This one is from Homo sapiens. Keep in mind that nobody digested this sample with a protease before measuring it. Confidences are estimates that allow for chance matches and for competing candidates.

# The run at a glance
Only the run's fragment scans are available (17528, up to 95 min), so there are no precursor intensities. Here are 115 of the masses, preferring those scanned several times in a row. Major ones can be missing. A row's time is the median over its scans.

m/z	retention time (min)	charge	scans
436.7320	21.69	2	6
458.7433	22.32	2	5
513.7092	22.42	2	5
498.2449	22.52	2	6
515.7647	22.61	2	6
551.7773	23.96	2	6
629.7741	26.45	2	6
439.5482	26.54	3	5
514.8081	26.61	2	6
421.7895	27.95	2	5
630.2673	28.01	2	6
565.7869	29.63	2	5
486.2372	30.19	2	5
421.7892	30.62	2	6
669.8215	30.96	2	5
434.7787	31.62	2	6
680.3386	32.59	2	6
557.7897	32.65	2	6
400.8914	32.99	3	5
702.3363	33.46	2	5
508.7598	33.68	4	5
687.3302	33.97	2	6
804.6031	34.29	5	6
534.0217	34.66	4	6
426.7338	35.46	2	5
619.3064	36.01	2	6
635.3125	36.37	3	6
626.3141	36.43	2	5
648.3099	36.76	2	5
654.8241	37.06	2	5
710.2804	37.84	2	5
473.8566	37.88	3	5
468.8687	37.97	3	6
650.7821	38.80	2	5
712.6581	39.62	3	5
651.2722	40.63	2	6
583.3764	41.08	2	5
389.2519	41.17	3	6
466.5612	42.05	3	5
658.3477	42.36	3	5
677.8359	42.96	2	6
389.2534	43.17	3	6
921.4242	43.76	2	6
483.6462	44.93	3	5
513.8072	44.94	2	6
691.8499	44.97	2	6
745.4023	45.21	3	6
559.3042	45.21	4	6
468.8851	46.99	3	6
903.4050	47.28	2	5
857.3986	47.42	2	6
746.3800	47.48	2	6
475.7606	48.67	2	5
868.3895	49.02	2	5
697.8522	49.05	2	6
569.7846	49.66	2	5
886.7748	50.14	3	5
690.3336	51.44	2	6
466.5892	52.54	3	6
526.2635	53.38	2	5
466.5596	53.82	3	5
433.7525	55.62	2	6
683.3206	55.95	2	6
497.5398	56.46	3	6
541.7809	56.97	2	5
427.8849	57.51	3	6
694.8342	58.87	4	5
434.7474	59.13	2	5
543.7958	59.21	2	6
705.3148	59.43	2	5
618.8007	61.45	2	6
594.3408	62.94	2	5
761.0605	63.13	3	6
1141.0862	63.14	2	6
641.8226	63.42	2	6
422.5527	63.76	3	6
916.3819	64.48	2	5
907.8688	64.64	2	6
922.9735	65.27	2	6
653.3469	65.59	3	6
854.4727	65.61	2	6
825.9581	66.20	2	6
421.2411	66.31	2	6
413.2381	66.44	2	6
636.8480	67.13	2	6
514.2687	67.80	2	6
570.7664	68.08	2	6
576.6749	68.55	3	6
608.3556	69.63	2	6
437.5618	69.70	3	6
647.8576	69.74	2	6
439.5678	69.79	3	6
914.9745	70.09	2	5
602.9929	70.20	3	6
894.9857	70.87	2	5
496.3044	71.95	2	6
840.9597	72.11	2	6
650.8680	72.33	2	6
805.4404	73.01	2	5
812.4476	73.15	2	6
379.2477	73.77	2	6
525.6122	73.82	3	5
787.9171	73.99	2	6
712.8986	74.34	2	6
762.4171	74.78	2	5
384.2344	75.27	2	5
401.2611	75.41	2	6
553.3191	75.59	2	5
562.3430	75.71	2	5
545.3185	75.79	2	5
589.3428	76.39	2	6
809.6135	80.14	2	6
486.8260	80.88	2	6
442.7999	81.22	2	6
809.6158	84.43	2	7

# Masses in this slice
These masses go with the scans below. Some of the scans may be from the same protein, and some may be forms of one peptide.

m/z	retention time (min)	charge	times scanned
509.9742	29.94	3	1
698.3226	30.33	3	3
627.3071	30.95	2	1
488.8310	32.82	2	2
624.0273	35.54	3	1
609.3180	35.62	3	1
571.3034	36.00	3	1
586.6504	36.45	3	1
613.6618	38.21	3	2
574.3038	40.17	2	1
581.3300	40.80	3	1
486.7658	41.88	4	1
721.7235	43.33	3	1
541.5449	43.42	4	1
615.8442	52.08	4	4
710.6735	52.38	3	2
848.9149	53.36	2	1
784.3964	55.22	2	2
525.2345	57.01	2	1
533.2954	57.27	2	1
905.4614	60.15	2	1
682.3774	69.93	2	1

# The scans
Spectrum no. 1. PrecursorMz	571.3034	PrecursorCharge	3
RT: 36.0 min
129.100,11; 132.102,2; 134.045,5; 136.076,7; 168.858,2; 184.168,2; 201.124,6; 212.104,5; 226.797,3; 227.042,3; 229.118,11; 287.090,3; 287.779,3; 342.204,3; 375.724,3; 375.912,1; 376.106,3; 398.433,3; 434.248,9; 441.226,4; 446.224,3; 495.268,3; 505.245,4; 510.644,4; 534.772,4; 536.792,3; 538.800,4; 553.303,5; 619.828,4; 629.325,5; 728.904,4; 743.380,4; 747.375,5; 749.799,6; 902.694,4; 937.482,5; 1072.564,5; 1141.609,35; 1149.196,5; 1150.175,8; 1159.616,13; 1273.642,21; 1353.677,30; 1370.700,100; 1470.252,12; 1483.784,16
Call: LDLPNSGGEAQAKKLGN (90%)
Source protein: 3-hydroxyacyl-CoA dehydrogenase type-2 (HSD17B10, Q99714)
Labelled peaks: 201.124: a2, 212.104: int. PN, 229.118: b2, 342.204: b3, 495.268: y15^3, 536.792: y11^2, 553.303: b5, 1072.564: y11, 1141.609: y12-H2O, 1159.616: y12, 1273.642: y13, 1353.677: y14-NH3, 1370.700: y14, 1483.784: y15

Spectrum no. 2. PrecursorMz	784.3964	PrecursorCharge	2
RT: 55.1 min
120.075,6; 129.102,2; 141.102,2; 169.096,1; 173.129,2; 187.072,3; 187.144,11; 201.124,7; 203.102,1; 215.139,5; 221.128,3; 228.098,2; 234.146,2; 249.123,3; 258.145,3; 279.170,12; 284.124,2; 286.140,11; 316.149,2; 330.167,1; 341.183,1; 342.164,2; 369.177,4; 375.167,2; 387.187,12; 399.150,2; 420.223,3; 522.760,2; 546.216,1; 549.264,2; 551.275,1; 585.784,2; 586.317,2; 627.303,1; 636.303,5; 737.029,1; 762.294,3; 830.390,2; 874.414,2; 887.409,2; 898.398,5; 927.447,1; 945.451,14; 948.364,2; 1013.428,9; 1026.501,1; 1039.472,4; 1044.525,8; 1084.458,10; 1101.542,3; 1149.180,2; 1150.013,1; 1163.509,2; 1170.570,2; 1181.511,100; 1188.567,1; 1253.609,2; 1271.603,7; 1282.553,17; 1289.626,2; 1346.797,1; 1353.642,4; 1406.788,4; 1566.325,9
Call: TIDEKGTEAVGSTFL (99%)
Source protein: Alpha-1-antiproteinase (SERPINA1, P34955, Bos taurus), a common contaminant
Labelled peaks: 187.144: a2, 215.139: b2, 279.170: y2, 330.167: b3, 522.760: b10^2, 551.275: b11^2, 585.784: b12-H2O^2, 627.303: b6-NH3, 636.303: b13-H2O^2, 874.414: b8, 927.447: b9-H2O, 945.451: b9, 1026.501: b10-H2O, 1044.525: b10, 1101.542: b11, 1170.570: b12-H2O, 1188.567: b12, 1271.603: b13-H2O, 1289.626: b13, 1353.642: y13

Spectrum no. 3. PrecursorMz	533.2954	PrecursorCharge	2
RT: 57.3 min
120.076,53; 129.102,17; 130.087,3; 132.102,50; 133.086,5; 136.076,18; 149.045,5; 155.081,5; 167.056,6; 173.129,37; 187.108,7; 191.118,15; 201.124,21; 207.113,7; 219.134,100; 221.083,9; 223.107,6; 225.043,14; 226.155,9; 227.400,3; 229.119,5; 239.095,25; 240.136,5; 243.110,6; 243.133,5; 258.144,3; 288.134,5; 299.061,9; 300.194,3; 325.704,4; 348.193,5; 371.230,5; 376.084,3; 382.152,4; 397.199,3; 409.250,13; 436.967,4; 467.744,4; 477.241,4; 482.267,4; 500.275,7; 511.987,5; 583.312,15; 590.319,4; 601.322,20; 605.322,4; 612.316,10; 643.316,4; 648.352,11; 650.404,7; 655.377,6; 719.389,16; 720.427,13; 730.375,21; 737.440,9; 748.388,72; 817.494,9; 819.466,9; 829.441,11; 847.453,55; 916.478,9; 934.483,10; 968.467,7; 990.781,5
Call: KEIETFVSL (98%)
Source protein: Inositol 1,4,5-trisphosphate-gated calcium channel ITPR2 (ITPR2, Q14571)
Labelled peaks: 132.102: y1, 187.108: int. VS, 201.124: y2-H2O, 219.134: y2, 240.136: b2-H2O, 243.133: int. EI, 258.144: b2, 300.194: y3-H2O, 348.193: int. TFV, 371.230: b3, 467.744: b8^2, 482.267: b4-H2O, 500.275: b4, 583.312: b5-H2O, 601.322: b5, 730.375: b6-H2O, 748.388: b6, 819.466: a7, 829.441: b7-H2O, 847.453: b7, 916.478: b8-H2O, 934.483: b8

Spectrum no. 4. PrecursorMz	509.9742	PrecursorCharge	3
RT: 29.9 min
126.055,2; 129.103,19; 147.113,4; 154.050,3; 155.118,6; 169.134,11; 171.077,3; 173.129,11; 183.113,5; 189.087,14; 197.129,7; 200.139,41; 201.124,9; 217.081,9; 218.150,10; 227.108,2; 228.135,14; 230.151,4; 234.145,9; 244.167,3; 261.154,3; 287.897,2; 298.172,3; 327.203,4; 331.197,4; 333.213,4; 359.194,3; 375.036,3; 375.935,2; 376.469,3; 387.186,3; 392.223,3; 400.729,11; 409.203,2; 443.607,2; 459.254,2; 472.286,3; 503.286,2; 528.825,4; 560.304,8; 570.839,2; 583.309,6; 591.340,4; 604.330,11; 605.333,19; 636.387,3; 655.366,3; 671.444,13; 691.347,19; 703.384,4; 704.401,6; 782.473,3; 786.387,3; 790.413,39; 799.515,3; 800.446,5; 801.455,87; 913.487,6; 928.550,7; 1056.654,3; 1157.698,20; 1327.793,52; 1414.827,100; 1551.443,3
Call: LSGITKEQPLKVSK (99%)
Source protein: Alpha-1-antiproteinase (SERPINA1, P34955, Bos taurus), a common contaminant
Labelled peaks: 129.103: y1-H2O, 147.113: y1, 173.129: a2, 183.113: b2-H2O, 201.124: b2, 230.151: a3, 234.145: y2, 333.213: y3, 359.194: int. TKE, 472.286: b5, 528.825: y9^2, 570.839: y10-NH3^2, 671.444: y6, 782.473: y7-NH3, 799.515: y7, 928.550: y8, 1056.654: y9, 1157.698: y10, 1327.793: y12, 1414.827: y13

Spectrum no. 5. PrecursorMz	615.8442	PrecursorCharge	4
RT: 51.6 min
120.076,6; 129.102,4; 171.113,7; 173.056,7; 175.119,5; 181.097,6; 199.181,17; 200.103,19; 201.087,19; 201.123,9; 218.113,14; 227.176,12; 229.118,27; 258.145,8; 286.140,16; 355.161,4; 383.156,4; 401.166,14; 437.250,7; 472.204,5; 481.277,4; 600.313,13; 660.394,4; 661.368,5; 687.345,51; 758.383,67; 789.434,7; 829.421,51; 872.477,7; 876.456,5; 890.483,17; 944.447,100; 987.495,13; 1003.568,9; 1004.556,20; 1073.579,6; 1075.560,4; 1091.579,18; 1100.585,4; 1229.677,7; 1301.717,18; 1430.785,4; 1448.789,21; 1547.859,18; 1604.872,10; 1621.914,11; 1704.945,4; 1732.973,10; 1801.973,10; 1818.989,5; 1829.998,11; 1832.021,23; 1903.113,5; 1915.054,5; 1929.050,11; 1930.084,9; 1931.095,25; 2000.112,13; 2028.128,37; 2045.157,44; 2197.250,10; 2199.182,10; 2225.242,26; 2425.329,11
Call: ILYDRNTKSPLFVGKVVNPTQA (99%)
Source protein: Alpha-1-antiproteinase (SERPINA1, P34955, Bos taurus), a common contaminant
Labelled peaks: 199.181: a2, 200.103: y2-H2O, 201.087: y2-NH3, 218.113: y2, 227.176: b2, 661.368: b5, 758.383: b6-NH3, 876.456: b7, 1004.556: b8, 1073.579: b9-H2O, 1091.579: b9, 1301.717: b11, 1430.785: b12-H2O, 1448.789: b12, 1547.859: b13, 1604.872: b14, 1732.973: b15, 1832.021: b16, 1903.113: a17, 1931.095: b17, 2028.128: b18-NH3, 2045.157: b18, 2225.242: b20-H2O

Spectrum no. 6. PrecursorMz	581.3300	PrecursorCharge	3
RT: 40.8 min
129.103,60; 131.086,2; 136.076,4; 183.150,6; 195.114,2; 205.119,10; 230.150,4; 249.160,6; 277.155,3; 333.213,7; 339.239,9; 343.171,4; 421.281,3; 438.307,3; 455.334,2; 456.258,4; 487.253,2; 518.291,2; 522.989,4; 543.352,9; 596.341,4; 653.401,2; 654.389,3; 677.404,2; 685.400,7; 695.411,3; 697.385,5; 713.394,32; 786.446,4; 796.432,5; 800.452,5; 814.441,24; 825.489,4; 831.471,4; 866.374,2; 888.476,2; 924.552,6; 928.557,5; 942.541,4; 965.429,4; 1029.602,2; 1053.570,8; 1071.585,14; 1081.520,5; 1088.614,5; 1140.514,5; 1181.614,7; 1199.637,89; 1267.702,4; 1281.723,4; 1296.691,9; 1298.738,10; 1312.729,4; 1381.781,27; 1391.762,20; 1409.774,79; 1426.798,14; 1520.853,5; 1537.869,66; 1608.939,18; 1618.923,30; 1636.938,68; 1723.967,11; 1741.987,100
Call: RADLSGITKEQPLKVS (99%)
Source protein: Alpha-1-antiproteinase (SERPINA1, P34955, Bos taurus), a common contaminant
Labelled peaks: 205.119: y2, 230.150: int. TK, 333.213: y3, 339.239: int. PLK, 343.171: b3, 438.307: int. PLKV, 456.258: b4, 487.253: int. TKEQ, 543.352: y5, 653.401: y6-H2O, 654.389: y6-NH3, 685.400: a7, 713.394: b7, 786.446: a8, 796.432: b8-H2O, 800.452: y7, 814.441: b8, 942.541: b9, 1029.602: y9, 1053.570: b10-H2O, 1071.585: b10, 1199.637: b11, 1296.691: b12, 1381.781: a13, 1391.762: b13-H2O, 1409.774: b13, 1520.853: b14-NH3, 1537.869: b14, 1608.939: a15, 1618.923: b15-H2O, 1636.938: b15, 1741.987: prec

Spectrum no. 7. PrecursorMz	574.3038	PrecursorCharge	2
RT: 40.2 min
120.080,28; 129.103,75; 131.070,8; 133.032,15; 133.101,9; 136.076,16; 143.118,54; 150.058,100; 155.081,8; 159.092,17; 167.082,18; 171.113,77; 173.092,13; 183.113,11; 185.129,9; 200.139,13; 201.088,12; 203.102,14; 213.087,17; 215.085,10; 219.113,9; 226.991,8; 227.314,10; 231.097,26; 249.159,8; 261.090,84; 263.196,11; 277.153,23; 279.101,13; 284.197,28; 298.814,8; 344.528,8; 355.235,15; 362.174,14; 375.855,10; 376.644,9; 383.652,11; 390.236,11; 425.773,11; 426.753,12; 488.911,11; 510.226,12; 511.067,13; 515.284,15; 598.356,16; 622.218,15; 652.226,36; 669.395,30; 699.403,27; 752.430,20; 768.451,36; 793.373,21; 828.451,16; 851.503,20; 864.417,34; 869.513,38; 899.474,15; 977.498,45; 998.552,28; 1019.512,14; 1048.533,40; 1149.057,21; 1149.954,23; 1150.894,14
Call: VALAKGEVTEM (99%)
Source protein: Signal peptide peptidase (HM13, Q8TCT9)
Labelled peaks: 143.118: a2, 150.058: y1, 171.113: b2, 185.129: int. AL, 200.139: int. AK, 203.102: int. TE-CO, 213.087: int. TE-H2O, 231.097: int. TE, 261.090: y2-H2O, 279.101: y2, 284.197: b3, 355.235: b4, 669.395: b7, 793.373: y7, 851.503: b9-H2O, 864.417: y8, 869.513: b9, 977.498: y9, 998.552: b10, 1048.533: y10

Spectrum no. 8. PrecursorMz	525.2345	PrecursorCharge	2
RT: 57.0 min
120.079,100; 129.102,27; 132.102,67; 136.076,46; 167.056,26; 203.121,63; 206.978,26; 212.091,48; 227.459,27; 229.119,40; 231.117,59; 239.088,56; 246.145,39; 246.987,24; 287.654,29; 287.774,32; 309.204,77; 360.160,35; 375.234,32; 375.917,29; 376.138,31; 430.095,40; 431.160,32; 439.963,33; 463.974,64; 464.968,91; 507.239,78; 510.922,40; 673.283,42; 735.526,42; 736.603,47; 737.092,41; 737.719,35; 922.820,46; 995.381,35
Call: MVEEPSMNL (99%)
Source protein: Cytochrome c oxidase subunit 1 (MT-CO1, P00395)
Labelled peaks: 132.102: y1, 203.121: a2, 229.119: y2-NH3, 231.117: b2, 246.145: y2, 360.160: b3, 673.283: b6

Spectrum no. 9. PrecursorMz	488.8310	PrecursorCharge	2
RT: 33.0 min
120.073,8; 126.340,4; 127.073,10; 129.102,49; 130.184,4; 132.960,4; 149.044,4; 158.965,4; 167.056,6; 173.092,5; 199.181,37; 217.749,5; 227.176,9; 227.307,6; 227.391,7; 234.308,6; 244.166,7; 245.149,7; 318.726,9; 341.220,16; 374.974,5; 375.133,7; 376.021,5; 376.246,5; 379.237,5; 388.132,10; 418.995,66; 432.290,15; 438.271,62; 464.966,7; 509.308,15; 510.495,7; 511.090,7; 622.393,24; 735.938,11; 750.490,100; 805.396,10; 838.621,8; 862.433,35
Call: IIKLAPPPK (99%)
Source protein: Astrocytic phosphoprotein PEA-15 (PEA15, Q15121)
Labelled peaks: 129.102: y1-H2O, 199.181: a2, 227.176: b2, 244.166: y2, 318.726: b6^2, 341.220: y3, 379.237: int. LAPP, 432.290: y8^2, 438.271: y4, 509.308: y5, 622.393: y6, 750.490: y7

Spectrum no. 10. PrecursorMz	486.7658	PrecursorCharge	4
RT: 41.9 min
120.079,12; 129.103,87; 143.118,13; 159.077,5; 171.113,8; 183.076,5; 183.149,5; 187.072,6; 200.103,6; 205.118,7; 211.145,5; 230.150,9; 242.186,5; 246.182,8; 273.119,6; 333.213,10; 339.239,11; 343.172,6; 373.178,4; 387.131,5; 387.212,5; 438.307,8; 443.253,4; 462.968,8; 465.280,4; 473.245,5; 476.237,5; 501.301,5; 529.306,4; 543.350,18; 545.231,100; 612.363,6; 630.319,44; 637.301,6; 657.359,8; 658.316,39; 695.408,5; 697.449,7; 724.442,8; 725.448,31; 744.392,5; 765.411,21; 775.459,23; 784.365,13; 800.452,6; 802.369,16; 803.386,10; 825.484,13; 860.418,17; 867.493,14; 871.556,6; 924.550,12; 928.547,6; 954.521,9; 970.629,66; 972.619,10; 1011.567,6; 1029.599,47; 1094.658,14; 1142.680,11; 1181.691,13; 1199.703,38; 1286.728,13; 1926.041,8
Compared with scan 6, this peptide measures about 202.07 Da heavier. The peaks in common include that scan's y2, y3, y5, y7 and y9. Shifted by that mass: scan 6's b3 to 545.231 (b5 here), b4 to 658.316 (b6 here).
Call: SDRADLSGITKEQPLKVS (99%)
Source protein: Alpha-1-antiproteinase (SERPINA1, P34955, Bos taurus), a common contaminant
Labelled peaks: 205.118: y2, 273.119: b5^2, 333.213: y3, 339.239: int. PLK, 343.172: int. DRA, 373.178: b7^2, 438.307: int. PLKV, 543.350: y5, 545.231: b5, 630.319: a6, 658.316: b6, 784.365: b8-H2O, 800.452: y7, 802.369: b8, 928.547: y8, 1029.599: y9, 1142.680: y10, 1181.691: y11-H2O, 1199.703: y11, 1286.728: y12

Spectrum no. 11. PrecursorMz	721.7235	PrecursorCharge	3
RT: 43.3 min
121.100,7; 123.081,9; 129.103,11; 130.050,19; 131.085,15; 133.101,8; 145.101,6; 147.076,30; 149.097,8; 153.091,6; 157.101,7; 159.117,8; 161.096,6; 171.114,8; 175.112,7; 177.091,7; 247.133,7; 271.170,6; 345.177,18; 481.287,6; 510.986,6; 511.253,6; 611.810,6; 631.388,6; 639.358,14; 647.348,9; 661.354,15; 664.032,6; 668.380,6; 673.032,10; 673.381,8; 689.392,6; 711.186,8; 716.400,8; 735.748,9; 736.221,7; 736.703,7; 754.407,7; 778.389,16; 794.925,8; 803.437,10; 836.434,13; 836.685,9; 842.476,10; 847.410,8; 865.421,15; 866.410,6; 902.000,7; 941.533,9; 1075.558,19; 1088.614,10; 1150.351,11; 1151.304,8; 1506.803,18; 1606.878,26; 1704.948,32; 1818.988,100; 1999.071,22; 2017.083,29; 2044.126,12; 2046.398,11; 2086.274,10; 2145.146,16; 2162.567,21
Call: YDRNTKSPLFVGKVVNPTQ (99%)
Source protein: Alpha-1-antiproteinase (SERPINA1, P34955, Bos taurus), a common contaminant
Labelled peaks: 130.050: y1-NH3, 147.076: y1, 345.177: y3, 611.810: b10^2, 639.358: y6-H2O, 661.354: b11^2, 778.389: b6, 794.925: b14-NH3^2, 803.437: b14^2, 842.476: y8, 847.410: b7-H2O, 865.421: b7, 941.533: y9, 1075.558: b9, 1088.614: y10, 1506.803: b13, 1704.948: b15, 1818.988: b16, 1999.071: b18-H2O, 2017.083: b18

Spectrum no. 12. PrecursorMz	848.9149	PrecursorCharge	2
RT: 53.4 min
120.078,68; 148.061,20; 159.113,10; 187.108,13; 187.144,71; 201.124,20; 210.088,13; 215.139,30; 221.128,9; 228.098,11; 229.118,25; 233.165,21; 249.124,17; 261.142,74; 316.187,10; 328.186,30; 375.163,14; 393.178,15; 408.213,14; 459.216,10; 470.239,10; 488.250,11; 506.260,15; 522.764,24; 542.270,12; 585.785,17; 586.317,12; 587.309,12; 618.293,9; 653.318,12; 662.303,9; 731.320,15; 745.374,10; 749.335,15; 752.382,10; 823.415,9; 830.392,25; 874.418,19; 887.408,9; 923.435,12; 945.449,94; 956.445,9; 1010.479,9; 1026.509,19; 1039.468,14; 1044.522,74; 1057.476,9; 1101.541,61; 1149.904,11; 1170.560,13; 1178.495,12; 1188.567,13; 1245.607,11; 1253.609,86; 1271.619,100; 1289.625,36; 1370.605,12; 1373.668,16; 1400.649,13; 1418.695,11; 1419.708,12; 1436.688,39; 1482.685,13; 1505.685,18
Compared with scan 2, the neutral mass is about 129.04 Da heavier. The peaks in common include that scan's b2, b8, b9, b10, b10^2, b11, b12 and b13. Moved by the same mass: that scan's y2 to 408.213 (y3 here), y13 to 1482.685 (y14 here).
Call: TIDEKGTEAVGSTFLE (99%)
Source protein: Alpha-1-antiproteinase (SERPINA1, P34955, Bos taurus), a common contaminant
Labelled peaks: 148.061: y1, 187.144: a2, 201.124: int. ID-CO, 215.139: b2, 221.128: int. TF-CO, 229.118: int. ID, 249.124: int. TF, 261.142: y2, 393.178: int. GSTF, 408.213: y3, 522.764: b10^2, 542.270: b11-H2O^2, 585.785: b12-H2O^2, 587.309: b5, 653.318: y6, 745.374: b7, 752.382: y7, 823.415: y8, 874.418: b8, 945.449: b9, 1026.509: b10-H2O, 1044.522: b10, 1101.541: b11, 1170.560: b12-H2O, 1188.567: b12, 1271.619: b13-H2O, 1289.625: b13, 1418.695: b14-H2O, 1419.708: b14-H2O+i, 1436.688: b14, 1482.685: y14

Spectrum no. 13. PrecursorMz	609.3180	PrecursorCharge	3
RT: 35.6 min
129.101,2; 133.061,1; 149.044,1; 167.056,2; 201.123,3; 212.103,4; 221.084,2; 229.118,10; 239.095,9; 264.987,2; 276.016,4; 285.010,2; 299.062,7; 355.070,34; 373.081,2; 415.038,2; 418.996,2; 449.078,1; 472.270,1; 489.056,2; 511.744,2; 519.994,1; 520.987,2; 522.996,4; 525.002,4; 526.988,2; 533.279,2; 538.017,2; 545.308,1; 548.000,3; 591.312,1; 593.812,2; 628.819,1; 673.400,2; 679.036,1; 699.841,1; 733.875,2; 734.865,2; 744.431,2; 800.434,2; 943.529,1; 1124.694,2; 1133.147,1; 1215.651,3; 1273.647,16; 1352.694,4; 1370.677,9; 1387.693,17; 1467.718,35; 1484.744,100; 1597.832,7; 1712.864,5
Against scan 1, the neutral mass is about 114.04 Da heavier. The peaks in common include that scan's b2. Moved by the same mass, divided by the ion's charge: that scan's y11^2 to 593.812 (y12^2 here), y12 to 1273.647 (y13 here), y13 to 1387.693 (y14 here), y14 to 1484.744 (y15 here), y15 to 1597.832 (y16 here).
Call: LDLPNSGGEAQAKKLGNN (99%)
Source protein: 3-hydroxyacyl-CoA dehydrogenase type-2 (HSD17B10, Q99714)
Labelled peaks: 133.061: y1, 201.123: a2, 212.103: int. PN, 229.118: b2, 472.270: y9^2, 533.279: y16^3, 545.308: y5, 593.812: y12^2, 628.819: y13-NH3^2, 673.400: y6, 733.875: y15-H2O^2, 744.431: y7, 943.529: y9, 1273.647: y13, 1370.677: y14-NH3, 1387.693: y14, 1467.718: y15-NH3, 1484.744: y15, 1597.832: y16, 1712.864: y17

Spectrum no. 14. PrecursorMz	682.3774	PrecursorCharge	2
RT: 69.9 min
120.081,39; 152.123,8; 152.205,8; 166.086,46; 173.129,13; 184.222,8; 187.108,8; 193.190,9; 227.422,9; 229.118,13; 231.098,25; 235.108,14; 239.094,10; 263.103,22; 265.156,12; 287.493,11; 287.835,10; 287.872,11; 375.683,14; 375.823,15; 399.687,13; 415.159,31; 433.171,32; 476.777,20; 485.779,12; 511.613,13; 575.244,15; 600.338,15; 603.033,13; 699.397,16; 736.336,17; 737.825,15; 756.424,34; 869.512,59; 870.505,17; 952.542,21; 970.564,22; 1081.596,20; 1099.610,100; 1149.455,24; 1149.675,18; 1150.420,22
Call: KSVLGDVGITEVF (99%)
Source protein: Alpha-1-antiproteinase (SERPINA1, P34955, Bos taurus), a common contaminant
Labelled peaks: 120.081: imm F, 166.086: y1, 187.108: int. SV, 229.118: int. EV, 231.098: int. TE, 265.156: y2, 476.777: b10-H2O^2, 485.779: b10^2, 600.338: b6, 699.397: b7, 756.424: b8, 869.512: b9, 952.542: b10-H2O, 970.564: b10, 1081.596: b11-H2O, 1099.610: b11

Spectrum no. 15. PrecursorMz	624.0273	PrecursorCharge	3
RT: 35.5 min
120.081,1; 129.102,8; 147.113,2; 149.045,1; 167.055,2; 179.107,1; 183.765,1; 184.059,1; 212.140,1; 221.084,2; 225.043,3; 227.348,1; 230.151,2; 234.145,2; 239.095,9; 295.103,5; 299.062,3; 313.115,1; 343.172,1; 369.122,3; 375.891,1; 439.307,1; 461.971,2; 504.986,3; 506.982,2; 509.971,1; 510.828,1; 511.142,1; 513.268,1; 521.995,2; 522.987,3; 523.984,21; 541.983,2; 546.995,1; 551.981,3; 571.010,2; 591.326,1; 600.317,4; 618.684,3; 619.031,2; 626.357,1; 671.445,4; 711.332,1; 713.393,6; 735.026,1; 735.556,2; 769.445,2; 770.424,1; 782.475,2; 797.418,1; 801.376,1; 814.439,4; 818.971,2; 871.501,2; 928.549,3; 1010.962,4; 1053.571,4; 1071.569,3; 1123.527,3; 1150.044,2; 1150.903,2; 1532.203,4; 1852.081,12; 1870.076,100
Compared with scan 6, the neutral mass is about 128.09 Da heavier. The peaks in common include scan 6's b3, b7, b8 and b10. Shifted by that mass: scan 6's y5 to 671.445 (y6 here), y7 to 928.549 (y8 here).
Call: RADLSGITKEQPLKVSK (99%)
Source protein: Alpha-1-antiproteinase (SERPINA1, P34955, Bos taurus), a common contaminant
Labelled peaks: 129.102: y1-H2O, 147.113: y1, 234.145: y2, 343.172: b3, 509.971: y14^3, 591.326: b11-H2O^2, 600.317: b6, 671.445: y6, 713.393: b7, 769.445: b14^2, 782.475: y7-NH3, 797.418: b8-NH3, 814.439: b8, 818.971: b15^2, 928.549: y8, 1053.571: b10-H2O, 1071.569: b10, 1870.076: prec

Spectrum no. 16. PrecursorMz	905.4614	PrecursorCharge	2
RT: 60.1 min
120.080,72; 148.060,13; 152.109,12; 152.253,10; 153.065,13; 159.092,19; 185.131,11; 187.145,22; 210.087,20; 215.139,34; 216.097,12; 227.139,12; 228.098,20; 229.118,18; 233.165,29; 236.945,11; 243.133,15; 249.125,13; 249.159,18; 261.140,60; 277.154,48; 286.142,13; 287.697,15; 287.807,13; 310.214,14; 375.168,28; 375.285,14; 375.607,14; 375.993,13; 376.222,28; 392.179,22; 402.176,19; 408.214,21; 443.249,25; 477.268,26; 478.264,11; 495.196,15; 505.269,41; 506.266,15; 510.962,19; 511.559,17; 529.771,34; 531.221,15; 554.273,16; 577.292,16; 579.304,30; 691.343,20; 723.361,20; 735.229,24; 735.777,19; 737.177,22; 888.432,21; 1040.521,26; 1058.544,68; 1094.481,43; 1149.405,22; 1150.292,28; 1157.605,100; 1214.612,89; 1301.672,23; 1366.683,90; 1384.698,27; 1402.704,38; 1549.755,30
Compared with scan 12, this peptide measures about 113.09 Da heavier. Shared peaks include scan 12's y1, y2 and y3. Shifted by that mass, divided by the ion's charge: that scan's b9 to 1058.544 (b10 here), b10 to 1157.605 (b11 here), b10^2 to 579.304 (b11^2 here), b11 to 1214.612 (b12 here), b12 to 1301.672 (b13 here).
Call: LTIDEKGTEAVGSTFLE (99%)
Source protein: Alpha-1-antiproteinase (SERPINA1, P34955, Bos taurus), a common contaminant
Labelled peaks: 120.080: imm F, 148.060: y1, 187.145: a2, 215.139: b2, 229.118: int. ID, 243.133: y2-H2O, 249.125: int. TF, 261.140: y2, 310.214: b3-H2O, 408.214: y3, 443.249: b4, 529.771: b10^2, 554.273: b5-H2O, 579.304: b11^2, 1040.521: b10-H2O, 1058.544: b10, 1157.605: b11, 1214.612: b12, 1301.672: b13, 1384.698: b14-H2O, 1402.704: b14, 1549.755: b15

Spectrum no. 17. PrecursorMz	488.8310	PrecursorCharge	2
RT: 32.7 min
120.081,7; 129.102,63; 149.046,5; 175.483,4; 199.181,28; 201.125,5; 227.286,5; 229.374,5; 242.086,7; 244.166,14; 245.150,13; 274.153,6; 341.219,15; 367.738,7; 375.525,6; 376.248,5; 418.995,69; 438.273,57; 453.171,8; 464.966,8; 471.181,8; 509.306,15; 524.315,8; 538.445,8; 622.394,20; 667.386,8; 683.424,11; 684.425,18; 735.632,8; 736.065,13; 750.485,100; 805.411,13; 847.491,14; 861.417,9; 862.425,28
Same precursor as scan 9 and at about the same time. Shared peaks include that scan's y2, y3, y4, y5, y6 and y7.
Call: IIKLAPPPK (99%)
Source protein: Astrocytic phosphoprotein PEA-15 (PEA15, Q15121)
Labelled peaks: 129.102: y1-H2O, 199.181: a2, 244.166: y2, 341.219: y3, 438.273: y4, 509.306: y5, 622.394: y6, 750.485: y7

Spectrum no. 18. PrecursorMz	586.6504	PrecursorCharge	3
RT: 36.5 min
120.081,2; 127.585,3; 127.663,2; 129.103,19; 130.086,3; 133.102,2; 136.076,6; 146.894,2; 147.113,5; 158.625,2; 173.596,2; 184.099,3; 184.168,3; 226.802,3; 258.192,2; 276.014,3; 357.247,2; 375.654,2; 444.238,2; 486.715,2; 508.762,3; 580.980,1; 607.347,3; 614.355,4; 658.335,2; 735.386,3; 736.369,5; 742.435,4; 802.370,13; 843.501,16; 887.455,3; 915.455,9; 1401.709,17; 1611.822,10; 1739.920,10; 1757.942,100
Relative to scan 10, this peptide measures about 186.10 Da lighter. Recurring here: scan 10's b8. Moved by the same mass: that scan's y3 to 147.113 (y1 here), y5 to 357.247 (y3 here), y7 to 614.355 (y5 here), y8 to 742.435 (y6 here), y9 to 843.501 (y7 here).
Call: SDRADLSGITKEQPLK (90%)
Source protein: Alpha-1-antiproteinase (SERPINA1, P34955, Bos taurus), a common contaminant
Labelled peaks: 129.103: y1-H2O, 130.086: y1-NH3, 147.113: y1, 357.247: y3, 508.762: b10^2, 580.980: prec-NH3^3, 614.355: y5, 742.435: y6, 802.370: b8, 843.501: y7, 887.455: a9, 915.455: b9, 1401.709: b13, 1611.822: b15, 1757.942: prec

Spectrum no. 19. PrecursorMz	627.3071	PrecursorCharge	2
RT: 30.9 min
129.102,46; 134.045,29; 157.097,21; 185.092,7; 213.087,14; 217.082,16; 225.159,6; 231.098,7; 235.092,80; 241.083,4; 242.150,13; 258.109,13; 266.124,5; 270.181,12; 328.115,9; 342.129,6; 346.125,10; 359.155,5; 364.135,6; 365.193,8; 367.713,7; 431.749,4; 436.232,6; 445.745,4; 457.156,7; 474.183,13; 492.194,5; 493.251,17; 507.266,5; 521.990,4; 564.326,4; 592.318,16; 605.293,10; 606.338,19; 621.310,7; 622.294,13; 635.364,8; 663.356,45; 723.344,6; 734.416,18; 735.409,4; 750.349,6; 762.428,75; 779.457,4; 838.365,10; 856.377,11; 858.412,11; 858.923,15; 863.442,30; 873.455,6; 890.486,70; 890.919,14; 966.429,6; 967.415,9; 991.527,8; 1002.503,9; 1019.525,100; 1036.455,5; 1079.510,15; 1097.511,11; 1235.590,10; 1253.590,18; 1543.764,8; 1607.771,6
Call: GVLQGHAVQETD (99%)
Source protein: Alpha-1-antiproteinase (SERPINA1, P34955, Bos taurus), a common contaminant
Labelled peaks: 129.102: a2, 134.045: y1, 157.097: b2, 213.087: int. ET-H2O, 217.082: y2-H2O, 231.098: int. ET, 235.092: y2, 242.150: int. LQ, 258.109: int. QE, 266.124: int. GHA, 270.181: b3, 346.125: y3-H2O, 359.155: int. QET, 364.135: y3, 365.193: int. GHAV, 436.232: int. LQGH, 445.745: b9^2, 474.183: y4-H2O, 492.194: y4, 564.326: a6, 592.318: b6, 635.364: a7, 663.356: b7, 762.428: b8, 838.365: y8-H2O, 856.377: y8, 873.455: b9-NH3, 890.486: b9, 966.429: y9-H2O, 967.415: y9-NH3, 991.527: a10, 1002.503: b10-NH3, 1019.525: b10, 1079.510: y10-H2O

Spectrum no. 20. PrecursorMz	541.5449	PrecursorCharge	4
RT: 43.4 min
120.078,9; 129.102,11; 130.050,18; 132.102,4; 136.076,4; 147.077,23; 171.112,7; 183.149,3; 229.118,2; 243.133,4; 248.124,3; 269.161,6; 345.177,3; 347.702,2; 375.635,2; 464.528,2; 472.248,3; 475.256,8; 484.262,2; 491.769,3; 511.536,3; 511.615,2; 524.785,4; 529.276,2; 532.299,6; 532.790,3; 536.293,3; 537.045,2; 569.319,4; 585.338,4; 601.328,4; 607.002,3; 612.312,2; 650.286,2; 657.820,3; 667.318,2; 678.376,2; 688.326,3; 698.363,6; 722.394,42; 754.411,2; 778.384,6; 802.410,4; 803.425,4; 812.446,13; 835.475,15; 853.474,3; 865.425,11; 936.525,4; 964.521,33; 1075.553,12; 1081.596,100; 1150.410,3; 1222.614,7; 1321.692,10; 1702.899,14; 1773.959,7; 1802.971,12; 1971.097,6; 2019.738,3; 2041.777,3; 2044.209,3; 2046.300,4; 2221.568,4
The same neutral mass as scan 11, at another charge and at about the same time. Recurring here: that scan's b6, b7, b9, y1 and y3.
Call: YDRNTKSPLFVGKVVNPTQ (99%)
Source protein: Alpha-1-antiproteinase (SERPINA1, P34955, Bos taurus), a common contaminant
Labelled peaks: 120.078: imm F, 130.050: y1-NH3, 136.076: imm Y, 147.077: y1, 248.124: y2, 345.177: y3, 529.276: b9-H2O^2, 536.293: y10-NH3^2, 537.045: prec-H2O^4, 607.002: b16^3, 650.286: b5, 778.384: b6, 865.425: b7, 1075.553: b9, 1222.614: b10, 1321.692: b11

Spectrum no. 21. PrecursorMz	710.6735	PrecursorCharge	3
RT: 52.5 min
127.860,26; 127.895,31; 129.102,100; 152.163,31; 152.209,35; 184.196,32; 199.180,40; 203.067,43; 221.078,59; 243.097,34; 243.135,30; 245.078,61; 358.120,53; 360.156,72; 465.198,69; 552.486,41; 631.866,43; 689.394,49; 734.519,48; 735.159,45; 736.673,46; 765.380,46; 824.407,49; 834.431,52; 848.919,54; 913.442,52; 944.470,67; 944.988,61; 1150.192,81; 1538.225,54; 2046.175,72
Call: [Acetyl]-AEDMETKIKNYKTAPFDS (90%)
Source protein: Cytochrome c oxidase subunit 6B1 (COX6B1, P14854)
Labelled peaks: 203.067: y2-H2O, 221.078: y2, 243.097: b2, 358.120: b3, 360.156: int. PFD, 465.198: y4, 765.380: y7, 824.407: b14-H2O^2, 944.470: y16^2

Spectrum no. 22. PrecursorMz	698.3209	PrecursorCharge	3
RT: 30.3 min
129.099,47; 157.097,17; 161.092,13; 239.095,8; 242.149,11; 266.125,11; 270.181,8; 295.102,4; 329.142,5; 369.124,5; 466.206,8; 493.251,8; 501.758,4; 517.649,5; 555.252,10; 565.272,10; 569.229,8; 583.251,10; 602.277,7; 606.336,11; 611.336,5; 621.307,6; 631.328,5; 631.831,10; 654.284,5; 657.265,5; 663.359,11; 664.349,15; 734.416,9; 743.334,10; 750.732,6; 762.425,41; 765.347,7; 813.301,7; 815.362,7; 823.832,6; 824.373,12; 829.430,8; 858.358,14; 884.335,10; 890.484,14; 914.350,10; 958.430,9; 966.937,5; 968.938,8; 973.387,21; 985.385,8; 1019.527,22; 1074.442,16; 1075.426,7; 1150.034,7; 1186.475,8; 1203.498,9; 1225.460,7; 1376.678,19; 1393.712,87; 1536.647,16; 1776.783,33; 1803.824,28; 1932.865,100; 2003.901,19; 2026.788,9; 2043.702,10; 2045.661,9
Compared with scan 19, this peptide measures about 839.34 Da heavier. Recurring here: scan 19's b2, b3, b7, b8, b9 and b10. Moved by the same mass: scan 19's y1 to 973.387 (y9 here), y2 to 1074.442 (y10 here).
Call: GVLQGHAVQETDDTSHQEAA (99%)
Source protein: Alpha-1-antiproteinase (SERPINA1, P34955, Bos taurus), a common contaminant
Labelled peaks: 157.097: b2, 161.092: y2, 242.149: int. LQ, 266.125: int. HQ, 270.181: b3, 466.206: int. HQEA, 501.758: b10-NH3^2, 555.252: y5, 657.265: y12-H2O^2, 663.359: b7, 743.334: y7, 762.425: b8, 858.358: y8, 890.484: b9, 958.430: b18-NH3^2, 966.937: b18^2, 968.938: y18^2, 973.387: y9, 1019.527: b10, 1074.442: y10, 1803.824: b17, 1932.865: b18, 2003.901: b19

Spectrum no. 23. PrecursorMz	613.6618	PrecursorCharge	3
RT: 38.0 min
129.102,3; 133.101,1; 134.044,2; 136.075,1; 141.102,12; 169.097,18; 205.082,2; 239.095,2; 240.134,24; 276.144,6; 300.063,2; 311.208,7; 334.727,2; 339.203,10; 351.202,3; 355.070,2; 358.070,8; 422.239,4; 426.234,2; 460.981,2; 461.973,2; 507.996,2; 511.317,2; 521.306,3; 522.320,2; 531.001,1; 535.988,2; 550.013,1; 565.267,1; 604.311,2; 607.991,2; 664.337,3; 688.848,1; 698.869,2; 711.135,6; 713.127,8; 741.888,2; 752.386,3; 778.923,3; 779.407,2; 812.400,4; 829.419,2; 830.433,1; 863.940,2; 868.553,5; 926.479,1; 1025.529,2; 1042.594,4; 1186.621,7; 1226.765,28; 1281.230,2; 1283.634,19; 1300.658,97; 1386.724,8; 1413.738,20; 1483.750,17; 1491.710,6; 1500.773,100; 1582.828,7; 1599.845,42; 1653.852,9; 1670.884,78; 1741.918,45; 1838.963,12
Call: PAAVSLPTSSVPETRGRN (90%)
Source protein: Mitotic-spindle organizing protein 2B (MZT2B, Q6NZ67)
Labelled peaks: 141.102: a2, 169.097: b2, 240.134: b3, 311.208: a4, 339.203: b4, 426.234: b5, 521.306: b6-H2O, 607.991: prec-NH3^3, 698.869: y13-NH3^2, 741.888: y14-H2O^2, 812.400: y7-NH3, 829.419: y7, 1283.634: y12-NH3, 1300.658: y12, 1413.738: y13, 1483.750: y14-NH3, 1500.773: y14, 1582.828: y15-NH3, 1599.845: y15, 1653.852: y16-NH3, 1670.884: y16, 1741.918: y17, 1838.963: prec

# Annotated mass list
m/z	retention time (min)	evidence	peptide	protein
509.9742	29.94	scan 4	LSGITKEQPLKVSK	SERPINA1 of Bos taurus, a contaminant
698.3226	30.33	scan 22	GVLQGHAVQETDDTSHQEAA	SERPINA1 of Bos taurus, a contaminant
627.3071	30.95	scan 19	GVLQGHAVQETD	SERPINA1 of Bos taurus, a contaminant
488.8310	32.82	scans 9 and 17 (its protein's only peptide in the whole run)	IIKLAPPPK	PEA15 (rests on one peptide)
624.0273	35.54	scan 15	RADLSGITKEQPLKVSK	SERPINA1 of Bos taurus, a contaminant
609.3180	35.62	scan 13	LDLPNSGGEAQAKKLGNN	HSD17B10
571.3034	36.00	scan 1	LDLPNSGGEAQAKKLGN	HSD17B10
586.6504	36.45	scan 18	SDRADLSGITKEQPLK	SERPINA1 of Bos taurus, a contaminant
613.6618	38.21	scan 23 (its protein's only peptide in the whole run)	PAAVSLPTSSVPETRGRN	MZT2B (rests on one peptide)
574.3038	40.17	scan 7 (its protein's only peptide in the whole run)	VALAKGEVTEM	HM13 (rests on one peptide)
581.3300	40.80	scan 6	RADLSGITKEQPLKVS	SERPINA1 of Bos taurus, a contaminant
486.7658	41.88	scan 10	SDRADLSGITKEQPLKVS	SERPINA1 of Bos taurus, a contaminant
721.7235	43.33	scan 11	YDRNTKSPLFVGKVVNPTQ	SERPINA1 of Bos taurus, a contaminant
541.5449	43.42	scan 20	YDRNTKSPLFVGKVVNPTQ	SERPINA1 of Bos taurus, a contaminant
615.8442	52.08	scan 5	ILYDRNTKSPLFVGKVVNPTQA	SERPINA1 of Bos taurus, a contaminant
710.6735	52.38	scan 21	[Acetyl]-AEDMETKIKNYKTAPFDS	COX6B1
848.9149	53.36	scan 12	TIDEKGTEAVGSTFLE	SERPINA1 of Bos taurus, a contaminant
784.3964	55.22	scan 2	TIDEKGTEAVGSTFL	SERPINA1 of Bos taurus, a contaminant
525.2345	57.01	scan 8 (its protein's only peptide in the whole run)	MVEEPSMNL	MT-CO1 (rests on one peptide)
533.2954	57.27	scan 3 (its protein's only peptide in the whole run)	KEIETFVSL	ITPR2 (rests on one peptide)
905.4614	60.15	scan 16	LTIDEKGTEAVGSTFLE	SERPINA1 of Bos taurus, a contaminant
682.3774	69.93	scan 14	KSVLGDVGITEVF	SERPINA1 of Bos taurus, a contaminant

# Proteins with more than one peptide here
- Scans 1 and 13: 2 peptides of 3-hydroxyacyl-CoA dehydrogenase type-2 (HSD17B10, Q99714). These scans cover residues 40-57 of its 261 residues.
- Scans 2, 4, 5, 6, 10, 11, 12, 14, 15, 16, 18, 19, 20 and 22: 13 peptides of Alpha-1-antiproteinase (SERPINA1, P34955, Bos taurus), a common contaminant. These scans cover residues 25-44, 322-353, 360-376 and 395-416 of its 416 residues.